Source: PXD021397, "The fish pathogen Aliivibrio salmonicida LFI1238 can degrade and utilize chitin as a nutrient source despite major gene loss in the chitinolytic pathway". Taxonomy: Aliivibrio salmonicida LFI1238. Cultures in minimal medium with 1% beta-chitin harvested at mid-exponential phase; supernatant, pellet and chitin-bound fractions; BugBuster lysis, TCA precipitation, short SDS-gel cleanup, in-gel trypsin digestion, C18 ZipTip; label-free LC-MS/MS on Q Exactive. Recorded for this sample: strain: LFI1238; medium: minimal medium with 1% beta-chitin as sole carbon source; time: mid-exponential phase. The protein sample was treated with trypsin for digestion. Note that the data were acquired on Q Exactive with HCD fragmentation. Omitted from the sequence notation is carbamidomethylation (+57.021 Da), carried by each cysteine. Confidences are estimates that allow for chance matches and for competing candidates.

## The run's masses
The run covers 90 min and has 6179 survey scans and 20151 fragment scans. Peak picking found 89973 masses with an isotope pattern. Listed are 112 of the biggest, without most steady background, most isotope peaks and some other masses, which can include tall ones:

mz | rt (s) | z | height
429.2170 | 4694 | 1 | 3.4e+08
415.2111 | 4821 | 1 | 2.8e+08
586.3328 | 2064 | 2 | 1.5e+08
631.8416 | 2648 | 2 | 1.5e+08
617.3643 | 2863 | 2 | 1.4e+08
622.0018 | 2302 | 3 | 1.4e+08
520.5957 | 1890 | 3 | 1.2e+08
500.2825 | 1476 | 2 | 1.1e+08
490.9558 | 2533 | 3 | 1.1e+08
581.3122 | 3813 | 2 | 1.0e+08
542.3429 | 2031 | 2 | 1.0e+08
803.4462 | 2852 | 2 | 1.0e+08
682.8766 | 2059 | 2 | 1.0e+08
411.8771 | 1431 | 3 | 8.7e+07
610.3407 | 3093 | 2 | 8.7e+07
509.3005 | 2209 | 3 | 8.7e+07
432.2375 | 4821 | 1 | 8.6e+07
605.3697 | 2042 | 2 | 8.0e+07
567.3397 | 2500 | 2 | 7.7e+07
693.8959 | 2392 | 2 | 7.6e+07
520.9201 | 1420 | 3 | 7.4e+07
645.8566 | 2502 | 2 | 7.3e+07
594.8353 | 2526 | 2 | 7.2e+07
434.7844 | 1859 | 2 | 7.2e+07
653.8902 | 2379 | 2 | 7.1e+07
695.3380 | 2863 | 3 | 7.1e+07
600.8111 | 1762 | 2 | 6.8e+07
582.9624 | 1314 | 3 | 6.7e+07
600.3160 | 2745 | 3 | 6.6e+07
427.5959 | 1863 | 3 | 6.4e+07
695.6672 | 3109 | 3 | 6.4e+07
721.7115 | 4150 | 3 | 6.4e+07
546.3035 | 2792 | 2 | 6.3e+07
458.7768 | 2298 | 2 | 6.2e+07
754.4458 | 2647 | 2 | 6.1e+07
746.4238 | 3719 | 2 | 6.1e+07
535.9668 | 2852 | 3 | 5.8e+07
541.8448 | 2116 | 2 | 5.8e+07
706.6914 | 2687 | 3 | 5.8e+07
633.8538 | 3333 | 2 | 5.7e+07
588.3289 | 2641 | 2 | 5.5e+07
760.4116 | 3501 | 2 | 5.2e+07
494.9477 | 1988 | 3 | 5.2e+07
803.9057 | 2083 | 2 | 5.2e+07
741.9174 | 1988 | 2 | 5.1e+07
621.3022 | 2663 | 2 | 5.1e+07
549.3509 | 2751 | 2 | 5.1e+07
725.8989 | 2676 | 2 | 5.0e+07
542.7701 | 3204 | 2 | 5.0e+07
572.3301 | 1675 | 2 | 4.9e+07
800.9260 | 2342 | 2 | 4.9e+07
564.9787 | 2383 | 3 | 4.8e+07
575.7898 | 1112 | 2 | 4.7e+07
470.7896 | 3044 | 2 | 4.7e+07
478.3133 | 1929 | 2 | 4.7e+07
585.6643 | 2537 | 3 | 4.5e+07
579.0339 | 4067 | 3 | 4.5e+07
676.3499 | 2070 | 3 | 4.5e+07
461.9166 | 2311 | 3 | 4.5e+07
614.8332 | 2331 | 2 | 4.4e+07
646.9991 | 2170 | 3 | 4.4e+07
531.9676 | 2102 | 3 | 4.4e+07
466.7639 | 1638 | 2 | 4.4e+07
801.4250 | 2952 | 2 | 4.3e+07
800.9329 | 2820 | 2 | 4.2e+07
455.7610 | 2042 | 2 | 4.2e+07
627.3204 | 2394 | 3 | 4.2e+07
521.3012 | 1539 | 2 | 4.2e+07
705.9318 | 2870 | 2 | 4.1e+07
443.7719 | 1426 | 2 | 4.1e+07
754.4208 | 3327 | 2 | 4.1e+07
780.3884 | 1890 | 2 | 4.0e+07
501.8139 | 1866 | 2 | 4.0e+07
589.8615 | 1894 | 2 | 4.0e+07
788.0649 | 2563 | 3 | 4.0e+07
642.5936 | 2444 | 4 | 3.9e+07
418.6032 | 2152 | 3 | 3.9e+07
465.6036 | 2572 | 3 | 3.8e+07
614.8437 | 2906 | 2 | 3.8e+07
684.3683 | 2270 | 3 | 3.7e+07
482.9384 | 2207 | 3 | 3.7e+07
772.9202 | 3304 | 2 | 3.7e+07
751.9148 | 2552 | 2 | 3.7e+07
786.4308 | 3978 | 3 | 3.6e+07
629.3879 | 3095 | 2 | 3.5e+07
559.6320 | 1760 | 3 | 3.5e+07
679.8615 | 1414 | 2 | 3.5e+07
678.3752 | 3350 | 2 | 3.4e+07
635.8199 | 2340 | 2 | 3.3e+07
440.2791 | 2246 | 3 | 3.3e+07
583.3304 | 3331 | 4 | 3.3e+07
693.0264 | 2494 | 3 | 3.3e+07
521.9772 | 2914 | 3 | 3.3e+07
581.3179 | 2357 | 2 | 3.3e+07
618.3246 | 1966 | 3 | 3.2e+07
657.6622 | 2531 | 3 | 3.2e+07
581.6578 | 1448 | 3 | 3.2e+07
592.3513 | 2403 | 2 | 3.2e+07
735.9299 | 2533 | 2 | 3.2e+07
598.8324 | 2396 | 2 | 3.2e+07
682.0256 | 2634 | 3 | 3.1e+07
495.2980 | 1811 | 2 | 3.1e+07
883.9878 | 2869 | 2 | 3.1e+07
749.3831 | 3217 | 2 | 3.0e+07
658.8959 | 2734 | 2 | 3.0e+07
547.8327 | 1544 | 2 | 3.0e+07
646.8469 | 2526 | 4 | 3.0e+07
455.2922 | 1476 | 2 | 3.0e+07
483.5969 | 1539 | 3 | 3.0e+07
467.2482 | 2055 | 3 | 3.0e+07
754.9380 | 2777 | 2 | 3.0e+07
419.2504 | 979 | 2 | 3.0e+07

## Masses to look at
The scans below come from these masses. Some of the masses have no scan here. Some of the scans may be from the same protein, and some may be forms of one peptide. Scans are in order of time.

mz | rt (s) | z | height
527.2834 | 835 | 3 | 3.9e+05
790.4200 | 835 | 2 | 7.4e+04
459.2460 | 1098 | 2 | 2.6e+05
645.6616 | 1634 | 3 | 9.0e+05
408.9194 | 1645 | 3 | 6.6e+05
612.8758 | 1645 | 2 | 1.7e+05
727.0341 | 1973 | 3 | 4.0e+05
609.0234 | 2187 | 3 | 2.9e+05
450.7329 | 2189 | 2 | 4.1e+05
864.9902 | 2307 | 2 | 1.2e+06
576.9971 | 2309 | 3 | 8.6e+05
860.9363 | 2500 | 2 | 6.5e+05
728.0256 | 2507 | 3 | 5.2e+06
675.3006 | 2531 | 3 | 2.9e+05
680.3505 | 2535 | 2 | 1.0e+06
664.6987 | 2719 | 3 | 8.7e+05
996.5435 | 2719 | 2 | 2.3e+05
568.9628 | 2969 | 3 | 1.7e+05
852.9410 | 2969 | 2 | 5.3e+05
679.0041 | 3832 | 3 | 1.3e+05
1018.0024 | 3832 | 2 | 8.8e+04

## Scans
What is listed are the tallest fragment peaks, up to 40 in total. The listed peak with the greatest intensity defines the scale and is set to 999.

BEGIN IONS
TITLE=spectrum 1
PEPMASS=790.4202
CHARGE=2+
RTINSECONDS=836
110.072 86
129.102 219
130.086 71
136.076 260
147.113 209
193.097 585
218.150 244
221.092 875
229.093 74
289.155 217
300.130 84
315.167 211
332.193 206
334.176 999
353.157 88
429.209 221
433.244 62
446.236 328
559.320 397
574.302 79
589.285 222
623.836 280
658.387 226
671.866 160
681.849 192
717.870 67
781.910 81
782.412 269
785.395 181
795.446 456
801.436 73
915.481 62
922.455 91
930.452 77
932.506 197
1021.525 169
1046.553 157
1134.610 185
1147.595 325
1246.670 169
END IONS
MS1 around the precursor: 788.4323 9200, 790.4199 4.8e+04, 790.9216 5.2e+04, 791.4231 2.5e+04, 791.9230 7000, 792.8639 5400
Peak annotations: 110.072: immonium H | 129.102: y1-H2O | 130.086: y1-NH3 | 136.076: immonium Y | 147.113: y1 | 193.097: a2 | 218.150: y2 | 221.092: b2 | 229.093: int NN | 300.130: int NNA | 315.167: y3-NH3 | 332.193: y3 | 334.176: b3 | 353.157: int TNH | 429.209: y4-NH3 | 433.244: b4 | 446.236: y4 | 559.320: y5 | 574.302: y10^2+ | 623.836: y11^2+ | 658.387: y6 | 671.866: y12-NH3^2+ | 681.849: b12^2+ | 781.910: prec-NH3^2+ | 785.395: b7 | 795.446: y7 | 915.481: y8-NH3 | 922.455: b8 | 932.506: y8 | 1021.525: b9 | 1046.553: y9 | 1134.610: b10 | 1147.595: y10 | 1246.670: y11
Proposed peptide: GYIVTNHHVINNAK, high, 99%
From: peptidase Do (VSAL_I2667, B6ELY8)

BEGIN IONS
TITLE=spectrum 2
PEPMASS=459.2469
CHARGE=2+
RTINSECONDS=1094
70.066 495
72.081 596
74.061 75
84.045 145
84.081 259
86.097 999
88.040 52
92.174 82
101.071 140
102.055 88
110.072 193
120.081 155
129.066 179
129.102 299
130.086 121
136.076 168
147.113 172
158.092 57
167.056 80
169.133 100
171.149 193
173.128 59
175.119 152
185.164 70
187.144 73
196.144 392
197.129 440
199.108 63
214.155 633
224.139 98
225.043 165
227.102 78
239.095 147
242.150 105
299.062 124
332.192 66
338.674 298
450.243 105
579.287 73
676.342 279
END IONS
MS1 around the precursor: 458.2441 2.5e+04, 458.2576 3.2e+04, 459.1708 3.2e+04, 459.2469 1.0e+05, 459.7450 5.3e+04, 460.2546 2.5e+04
Peak annotations: 70.066: immonium P | 84.045: immonium E-H2O | 86.097: immonium L/I | 101.071: a1 | 102.055: immonium E | 120.081: immonium F | 158.092: y1-NH3 | 175.119: y1 | 199.108: int PE-CO | 214.155: a2 | 224.139: b2-H2O | 227.102: int PE | 242.150: b2 | 338.674: y5^2+ | 450.243: y3 | 579.287: y4 | 676.342: y5
Proposed peptide: QIPEQFR, high, 98%
From: peptidase Do (VSAL_I2667, B6ELY8)

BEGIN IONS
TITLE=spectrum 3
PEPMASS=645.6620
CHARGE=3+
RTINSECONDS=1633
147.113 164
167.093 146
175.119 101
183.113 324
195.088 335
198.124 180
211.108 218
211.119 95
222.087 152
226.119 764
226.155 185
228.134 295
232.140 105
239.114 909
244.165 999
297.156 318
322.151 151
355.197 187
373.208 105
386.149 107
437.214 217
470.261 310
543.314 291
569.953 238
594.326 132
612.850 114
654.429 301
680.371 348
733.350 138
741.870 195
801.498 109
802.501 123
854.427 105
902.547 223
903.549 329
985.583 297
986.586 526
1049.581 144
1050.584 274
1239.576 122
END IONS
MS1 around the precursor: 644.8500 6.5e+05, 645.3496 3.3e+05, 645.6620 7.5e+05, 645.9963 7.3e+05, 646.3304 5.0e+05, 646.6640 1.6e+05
Peak annotations: 147.113: y1 | 211.108: b2-NH3 | 226.155: y2-H2O | 228.134: b2 | 244.165: y2 | 297.156: int PQA | 355.197: y3-H2O | 373.208: y3 | 437.214: int HGLE | 543.314: y5 | 569.953: y15^3+ | 680.371: y6 | 741.870: y13^2+ | 854.427: y15^2+
Proposed peptide: LNPQAFENNNIHGLEPK, fairly high, 90%
From: Membrane protein (VSAL_I1074, B6EIW5)
Looks chimeric with: THM(+15.99)TFPVLLGR (2+), giving 175.119: y1 | 232.140: y2 | 239.114: b2 | 386.149: b3 | 654.429: y6 | 801.498: y7 | 902.547: y8 | 1049.581: y9

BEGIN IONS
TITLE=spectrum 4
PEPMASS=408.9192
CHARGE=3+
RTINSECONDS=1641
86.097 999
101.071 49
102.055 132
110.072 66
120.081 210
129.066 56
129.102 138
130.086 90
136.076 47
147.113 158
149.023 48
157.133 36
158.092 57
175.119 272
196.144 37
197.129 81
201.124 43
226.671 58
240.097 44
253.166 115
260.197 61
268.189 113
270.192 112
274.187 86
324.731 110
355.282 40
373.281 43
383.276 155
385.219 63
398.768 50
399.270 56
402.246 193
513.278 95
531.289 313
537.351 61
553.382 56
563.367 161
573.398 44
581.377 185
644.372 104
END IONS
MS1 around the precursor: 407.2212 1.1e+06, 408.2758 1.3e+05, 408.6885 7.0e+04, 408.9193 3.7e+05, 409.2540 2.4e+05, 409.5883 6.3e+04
Peak annotations: 86.097: immonium L/I | 101.071: immonium Q | 102.055: immonium E | 158.092: y1-NH3 | 175.119: y1 | 253.166: b2-NH3 | 270.192: b2 | 274.187: y2 | 355.282: a3 | 383.276: b3 | 385.219: y3-NH3 | 402.246: y3 | 513.278: y4-H2O | 531.289: y4 | 553.382: a5 | 563.367: b5-H2O | 581.377: b5 | 644.372: y5
Proposed peptide: LRLPTLEQVR, high, 99%
From: Membrane protein (VSAL_I1074, B6EIW5)

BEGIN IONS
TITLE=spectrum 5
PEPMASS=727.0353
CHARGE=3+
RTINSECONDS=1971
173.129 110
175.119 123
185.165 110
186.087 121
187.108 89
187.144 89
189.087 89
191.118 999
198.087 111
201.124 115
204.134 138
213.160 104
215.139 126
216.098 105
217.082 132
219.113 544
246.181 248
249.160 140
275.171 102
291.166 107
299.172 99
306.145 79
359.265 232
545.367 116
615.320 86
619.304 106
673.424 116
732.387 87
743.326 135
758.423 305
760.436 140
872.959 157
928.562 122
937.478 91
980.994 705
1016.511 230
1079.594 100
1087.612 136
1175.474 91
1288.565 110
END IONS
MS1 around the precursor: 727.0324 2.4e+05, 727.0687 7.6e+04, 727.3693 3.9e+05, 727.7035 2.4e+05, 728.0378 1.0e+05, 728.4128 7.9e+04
Peak annotations: 185.165: int VL-CO | 187.108: int SV | 187.144: int TI-CO | 189.087: int SE-CO | 191.118: a2 | 198.087: int QS-H2O | 213.160: int VL | 215.139: int TI | 216.098: int QS | 217.082: int SE | 219.113: b2 | 246.181: y2 | 306.145: b3 | 359.265: y3 | 545.367: y5 | 673.424: y6 | 758.423: y13^2+ | 872.959: y15^2+ | 937.478: y16^2+ | 980.994: y17^2+ | 1016.511: y18^2+
Proposed peptide: FASENDVREDETIQSVLVK, high, 99%
From: Uncharacterized protein (VSAL_I1500, B6EL85)

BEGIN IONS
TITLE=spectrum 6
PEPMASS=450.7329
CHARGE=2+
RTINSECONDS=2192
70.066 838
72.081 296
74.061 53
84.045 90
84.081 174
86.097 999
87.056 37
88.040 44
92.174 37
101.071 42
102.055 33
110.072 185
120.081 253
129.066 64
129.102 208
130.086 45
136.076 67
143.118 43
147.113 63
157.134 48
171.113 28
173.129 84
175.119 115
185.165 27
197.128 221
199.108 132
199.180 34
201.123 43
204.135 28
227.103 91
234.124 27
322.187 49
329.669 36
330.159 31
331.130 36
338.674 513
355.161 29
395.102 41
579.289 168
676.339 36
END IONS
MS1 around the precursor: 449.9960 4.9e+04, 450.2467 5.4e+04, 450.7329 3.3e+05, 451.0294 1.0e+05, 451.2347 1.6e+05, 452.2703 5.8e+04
Against scan 2, the neutral mass is about 17.03 Da lighter. Recurring here: scan 2's y1, y4, y5 and y5^2+.
Peak annotations: 70.066: immonium P | 84.045: a1 | 86.097: immonium L/I | 101.071: immonium Q | 102.055: immonium E | 120.081: immonium F | 175.119: y1 | 197.128: a2 | 199.108: int PE-CO | 227.103: int PE | 322.187: y2 | 329.669: y5-H2O^2+ | 330.159: y5-NH3^2+ | 338.674: y5^2+ | 355.161: int PEQ | 579.289: y4 | 676.339: y5
Proposed peptide: (-17.03)-QIPEQFR, fairly high, 95%
From: peptidase Do (VSAL_I2667, B6ELY8)

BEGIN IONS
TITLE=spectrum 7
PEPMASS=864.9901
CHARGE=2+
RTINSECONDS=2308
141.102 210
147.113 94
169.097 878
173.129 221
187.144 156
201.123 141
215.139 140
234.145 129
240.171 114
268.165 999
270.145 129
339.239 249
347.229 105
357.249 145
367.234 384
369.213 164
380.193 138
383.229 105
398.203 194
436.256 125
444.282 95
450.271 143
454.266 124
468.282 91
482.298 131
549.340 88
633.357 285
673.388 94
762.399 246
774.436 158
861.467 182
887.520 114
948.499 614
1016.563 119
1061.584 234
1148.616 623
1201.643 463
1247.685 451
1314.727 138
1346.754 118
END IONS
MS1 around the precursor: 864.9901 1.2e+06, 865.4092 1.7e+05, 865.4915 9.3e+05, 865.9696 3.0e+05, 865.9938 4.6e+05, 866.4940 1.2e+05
Peak annotations: 147.113: y1 | 187.144: a2 | 215.139: b2 | 234.145: y2 | 268.165: int PAV | 270.145: int TPA | 347.229: y3 | 367.234: int PAVV | 369.213: int TPAV | 383.229: b4 | 454.266: int PAVVS | 482.298: b5 | 633.357: y6 | 762.399: y7 | 861.467: y8 | 948.499: y9 | 1061.584: y10 | 1148.616: y11 | 1247.685: y12 | 1346.754: y13
Proposed peptide: ITPAVVSISVEGTQLSK, high, 99%
From: peptidase Do (VSAL_I2667, B6ELY8)

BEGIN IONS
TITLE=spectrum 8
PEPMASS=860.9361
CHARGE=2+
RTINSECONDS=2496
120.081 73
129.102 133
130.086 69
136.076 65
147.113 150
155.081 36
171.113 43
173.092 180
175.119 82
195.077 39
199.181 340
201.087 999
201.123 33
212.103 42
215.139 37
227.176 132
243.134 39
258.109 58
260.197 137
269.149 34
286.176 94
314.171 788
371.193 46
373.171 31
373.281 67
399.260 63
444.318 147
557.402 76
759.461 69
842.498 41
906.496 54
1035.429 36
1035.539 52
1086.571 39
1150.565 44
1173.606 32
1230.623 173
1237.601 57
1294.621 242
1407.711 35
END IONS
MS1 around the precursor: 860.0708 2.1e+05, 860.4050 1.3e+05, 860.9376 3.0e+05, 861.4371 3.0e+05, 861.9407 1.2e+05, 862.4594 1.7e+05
Peak annotations: 129.102: y1-H2O | 130.086: y1-NH3 | 147.113: y1 | 171.113: int IG | 173.092: a2 | 199.181: int LI-CO | 201.087: b2 | 215.139: int EL-CO | 227.176: int LI | 243.134: int EL | 260.197: y2 | 286.176: a3 | 314.171: b3 | 373.171: int IGSD | 373.281: y3 | 444.318: y4 | 557.402: y5 | 759.461: y7 | 842.498: y8-CH4SO | 906.496: y8 | 1035.539: y9 | 1086.571: y10-CH4SO | 1150.565: y10 | 1173.606: y11-CH4SO | 1230.623: y12-CH4SO | 1237.601: y11 | 1294.621: y12 | 1407.711: y13
Proposed peptide: AELIGSDEM(+15.99)SDIALLK, high, 99%
From: peptidase Do (VSAL_I2667, B6ELY8)

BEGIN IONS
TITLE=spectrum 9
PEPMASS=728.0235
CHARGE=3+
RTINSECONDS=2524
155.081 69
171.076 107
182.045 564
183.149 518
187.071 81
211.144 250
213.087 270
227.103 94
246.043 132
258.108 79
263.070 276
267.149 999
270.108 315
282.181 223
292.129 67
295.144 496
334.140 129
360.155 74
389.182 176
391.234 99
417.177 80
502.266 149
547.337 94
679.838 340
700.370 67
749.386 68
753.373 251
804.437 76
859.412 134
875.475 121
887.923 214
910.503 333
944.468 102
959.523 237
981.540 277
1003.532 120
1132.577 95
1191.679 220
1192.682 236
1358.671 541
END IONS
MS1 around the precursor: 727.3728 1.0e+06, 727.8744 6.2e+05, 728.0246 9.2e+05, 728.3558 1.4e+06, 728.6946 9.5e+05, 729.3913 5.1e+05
Peak annotations: 155.081: int GP | 213.087: int PD | 227.103: int PE | 258.108: int EQ | 267.149: a2 | 270.108: int GPD | 295.144: b2 | 360.155: int PDF | 391.234: y3 | 417.177: int GPDF | 502.266: y8^2+ | 547.337: y4 | 679.838: y11^2+ | 753.373: y12^2+ | 804.437: y6 | 859.412: y14^2+ | 875.475: y7 | 887.923: y15^2+ | 944.468: y16^2+ | 1003.532: y8 | 1132.577: y9 | 1358.671: y11
Proposed peptide: FFLGPDFPEEQAQERPFK, high, 99%
From: peptidase Do (VSAL_I2667, B6ELY8)

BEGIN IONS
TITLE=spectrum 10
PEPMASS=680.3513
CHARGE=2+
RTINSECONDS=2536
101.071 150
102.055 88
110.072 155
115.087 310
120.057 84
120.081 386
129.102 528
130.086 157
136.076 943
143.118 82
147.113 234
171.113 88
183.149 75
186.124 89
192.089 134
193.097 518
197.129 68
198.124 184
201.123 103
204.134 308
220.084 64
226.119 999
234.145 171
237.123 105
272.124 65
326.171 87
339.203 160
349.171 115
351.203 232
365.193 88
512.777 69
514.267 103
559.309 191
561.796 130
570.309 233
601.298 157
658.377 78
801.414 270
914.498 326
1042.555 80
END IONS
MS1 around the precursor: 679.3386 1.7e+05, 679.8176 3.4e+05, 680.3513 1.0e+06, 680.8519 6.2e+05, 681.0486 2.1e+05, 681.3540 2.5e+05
Peak annotations: 101.071: immonium Q | 120.081: immonium F | 129.102: y1-H2O | 130.086: y1-NH3 | 136.076: immonium Y | 147.113: y1 | 186.124: y2-H2O | 193.097: a2 | 198.124: int PQ-CO | 201.123: int LS | 204.134: y2 | 226.119: int PQ | 339.203: int PQL | 351.203: y3 | 512.777: y9-H2O^2+ | 514.267: y4 | 561.796: y10-NH3^2+ | 570.309: y10^2+ | 601.298: y5 | 801.414: y7 | 914.498: y8 | 1042.555: y9
Proposed peptide: GYPQLSLSYFGK, high, 99%
From: Uncharacterized protein (VSAL_I1500, B6EL85)

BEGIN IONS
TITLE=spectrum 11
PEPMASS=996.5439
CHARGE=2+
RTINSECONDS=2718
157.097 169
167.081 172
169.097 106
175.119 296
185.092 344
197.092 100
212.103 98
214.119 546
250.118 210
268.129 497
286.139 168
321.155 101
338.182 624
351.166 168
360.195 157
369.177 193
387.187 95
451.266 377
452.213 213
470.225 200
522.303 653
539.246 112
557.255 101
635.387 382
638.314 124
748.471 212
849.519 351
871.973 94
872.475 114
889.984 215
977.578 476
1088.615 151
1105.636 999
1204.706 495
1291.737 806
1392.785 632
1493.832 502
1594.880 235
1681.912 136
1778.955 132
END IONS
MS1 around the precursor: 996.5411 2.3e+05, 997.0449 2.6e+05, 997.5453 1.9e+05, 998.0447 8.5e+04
Peak annotations: 157.097: int PS-CO | 167.081: int PS-H2O | 175.119: y1 | 185.092: int PS | 197.092: b2-NH3 | 212.103: int NP | 214.119: b2 | 268.129: int PST-H2O | 286.139: int PST | 321.155: y2-NH3 | 338.182: y2 | 387.187: int PSTT | 451.266: y3 | 522.303: y4 | 635.387: y5 | 748.471: y6 | 849.519: y7 | 889.984: y16^2+ | 977.578: y8 | 1088.615: y9-NH3 | 1105.636: y9 | 1204.706: y10 | 1291.737: y11 | 1392.785: y12 | 1493.832: y13 | 1594.880: y14 | 1681.912: y15 | 1778.955: y16
Proposed peptide: VNPSTTTSVQQTLLAIYR, high, 99%
From: Membrane protein (VSAL_I1074, B6EIW5)

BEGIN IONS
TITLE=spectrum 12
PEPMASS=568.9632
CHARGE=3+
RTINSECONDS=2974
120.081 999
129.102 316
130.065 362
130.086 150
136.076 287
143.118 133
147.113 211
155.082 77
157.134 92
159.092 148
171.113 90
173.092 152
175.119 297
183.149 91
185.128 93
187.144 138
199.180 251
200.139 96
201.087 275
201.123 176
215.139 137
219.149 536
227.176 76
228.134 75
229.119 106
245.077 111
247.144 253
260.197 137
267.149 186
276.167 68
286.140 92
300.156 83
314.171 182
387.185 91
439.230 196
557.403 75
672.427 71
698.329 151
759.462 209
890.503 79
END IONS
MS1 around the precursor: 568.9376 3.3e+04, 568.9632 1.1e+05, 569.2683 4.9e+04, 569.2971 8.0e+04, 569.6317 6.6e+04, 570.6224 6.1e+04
Compared with scan 8, the neutral mass is about 15.99 Da lighter. The peaks in common include scan 8's b2, b3, y1, y2, y5 and y7. Moved by the same mass: scan 8's y8 to 890.503.
Peak annotations: 129.102: y1-H2O | 130.086: y1-NH3 | 147.113: y1 | 173.092: a2 | 187.144: y3^2+ | 201.087: b2 | 260.197: y2 | 300.156: int DIA | 314.171: b3 | 387.185: int SDIA | 557.403: y5 | 672.427: y6 | 759.462: y7 | 890.503: y8
Proposed peptide: AELIGSDEMSDIALLK, high, 99%
From: peptidase Do (VSAL_I2667, B6ELY8)

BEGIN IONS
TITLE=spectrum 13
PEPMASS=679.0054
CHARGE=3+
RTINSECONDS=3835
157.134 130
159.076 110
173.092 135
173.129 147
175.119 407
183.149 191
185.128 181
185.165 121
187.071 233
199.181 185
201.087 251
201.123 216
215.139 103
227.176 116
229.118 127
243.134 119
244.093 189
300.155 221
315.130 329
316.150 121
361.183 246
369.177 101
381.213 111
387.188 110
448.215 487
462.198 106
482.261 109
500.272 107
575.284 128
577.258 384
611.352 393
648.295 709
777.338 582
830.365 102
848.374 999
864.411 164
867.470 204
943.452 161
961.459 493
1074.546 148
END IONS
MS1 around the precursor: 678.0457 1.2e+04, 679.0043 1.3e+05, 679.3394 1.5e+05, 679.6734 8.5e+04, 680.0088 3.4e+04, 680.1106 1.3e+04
Peak annotations: 157.134: int AL-CO | 159.076: a2 | 173.092: int AE-CO | 173.129: int LS-CO | 175.119: y1 | 185.128: int AL | 187.071: b2 | 199.181: int LI-CO | 201.087: int AE | 201.123: int LS | 227.176: int LI | 229.118: int ID | 244.093: int DQ | 300.155: int IDA | 315.130: b3 | 316.150: int SID | 361.183: y3 | 387.188: int SIDA | 448.215: y4 | 462.198: b4 | 575.284: b5 | 577.258: y5 | 648.295: y6 | 777.338: y7 | 830.365: y8-H2O | 848.374: y8 | 943.452: b9-H2O | 961.459: b9 | 1074.546: b10
Proposed peptide: ADQFLSIDALIAEAESGER, high, 99%
From: Membrane protein (VSAL_I1074, B6EIW5)

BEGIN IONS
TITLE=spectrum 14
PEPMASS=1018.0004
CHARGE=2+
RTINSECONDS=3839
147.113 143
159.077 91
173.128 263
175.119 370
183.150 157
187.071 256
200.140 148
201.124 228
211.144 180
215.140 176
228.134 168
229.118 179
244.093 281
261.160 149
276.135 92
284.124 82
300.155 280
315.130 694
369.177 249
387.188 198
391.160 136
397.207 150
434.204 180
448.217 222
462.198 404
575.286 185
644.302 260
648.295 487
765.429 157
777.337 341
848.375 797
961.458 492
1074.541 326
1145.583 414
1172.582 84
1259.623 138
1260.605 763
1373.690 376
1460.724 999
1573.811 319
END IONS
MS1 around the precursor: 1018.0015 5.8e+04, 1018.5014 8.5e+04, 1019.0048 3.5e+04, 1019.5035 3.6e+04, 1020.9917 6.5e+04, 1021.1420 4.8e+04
The same neutral mass as scan 13, at another charge and at about the same time. Shared peaks include scan 13's b5, b9, b10, y1, y4, y6, y7 and y8.
Peak annotations: 159.077: a2 | 173.128: int LS-CO | 175.119: y1 | 187.071: b2 | 201.124: int LS | 229.118: int ID | 244.093: int DQ | 261.160: int FL | 276.135: int QF | 300.155: int IDA | 315.130: b3 | 387.188: int SIDA | 391.160: int DQF | 434.204: a4 | 448.217: y4 | 462.198: b4 | 575.286: b5 | 644.302: b6-H2O | 648.295: y6 | 777.337: y7 | 848.375: y8 | 961.458: b9 | 1074.541: b10 | 1145.583: y11 | 1260.605: y12 | 1373.690: y13 | 1460.724: y14 | 1573.811: y15
Proposed peptide: ADQFLSIDALIAEAESGER, high, 99%
From: Membrane protein (VSAL_I1074, B6EIW5)

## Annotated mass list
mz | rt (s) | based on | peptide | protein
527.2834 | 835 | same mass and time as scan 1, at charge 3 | GYIVTNHHVINNAK | peptidase Do (B6ELY8)
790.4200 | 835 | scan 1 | GYIVTNHHVINNAK | peptidase Do (B6ELY8)
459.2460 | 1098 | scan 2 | QIPEQFR | peptidase Do (B6ELY8)
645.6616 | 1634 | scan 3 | LNPQAFENNNIHGLEPK | Membrane protein (B6EIW5)
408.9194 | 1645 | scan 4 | LRLPTLEQVR | Membrane protein (B6EIW5)
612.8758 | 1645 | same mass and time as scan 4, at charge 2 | LRLPTLEQVR | Membrane protein (B6EIW5)
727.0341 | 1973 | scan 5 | FASENDVREDETIQSVLVK | Uncharacterized protein (B6EL85)
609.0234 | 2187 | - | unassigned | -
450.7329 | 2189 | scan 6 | (-17.03)-QIPEQFR | peptidase Do (B6ELY8)
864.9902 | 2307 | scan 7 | ITPAVVSISVEGTQLSK | peptidase Do (B6ELY8)
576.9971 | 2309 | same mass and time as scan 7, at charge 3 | ITPAVVSISVEGTQLSK | peptidase Do (B6ELY8)
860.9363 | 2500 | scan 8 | AELIGSDEM(+15.99)SDIALLK | peptidase Do (B6ELY8)
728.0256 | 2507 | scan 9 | FFLGPDFPEEQAQERPFK | peptidase Do (B6ELY8)
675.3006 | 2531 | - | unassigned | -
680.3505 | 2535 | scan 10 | GYPQLSLSYFGK | Uncharacterized protein (B6EL85)
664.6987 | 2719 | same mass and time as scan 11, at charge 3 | VNPSTTTSVQQTLLAIYR | Membrane protein (B6EIW5)
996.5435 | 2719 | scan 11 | VNPSTTTSVQQTLLAIYR | Membrane protein (B6EIW5)
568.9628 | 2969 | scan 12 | AELIGSDEMSDIALLK | peptidase Do (B6ELY8)
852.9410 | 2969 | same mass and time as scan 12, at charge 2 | AELIGSDEMSDIALLK | peptidase Do (B6ELY8)
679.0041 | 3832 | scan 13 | ADQFLSIDALIAEAESGER | Membrane protein (B6EIW5)
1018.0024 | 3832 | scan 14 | ADQFLSIDALIAEAESGER | Membrane protein (B6EIW5)

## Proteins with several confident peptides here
- Scans 1, 2, 6, 7, 8, 9 and 12: 5 peptides of peptidase Do (VSAL_I2667, B6ELY8). These scans cover residues 47-63, 65-89, 102-115 and 129-144 of its 455 residues.
- Scans 3, 4, 11, 13 and 14: 4 peptides of Membrane protein (VSAL_I1074, B6EIW5). These scans cover residues 92-126, 129-138 and 1174-1192 of its 1273 residues.
- Scans 5 and 10: 2 peptides of Uncharacterized protein (VSAL_I1500, B6EL85). These scans cover residues 20-31 and 56-74 of its 93 residues.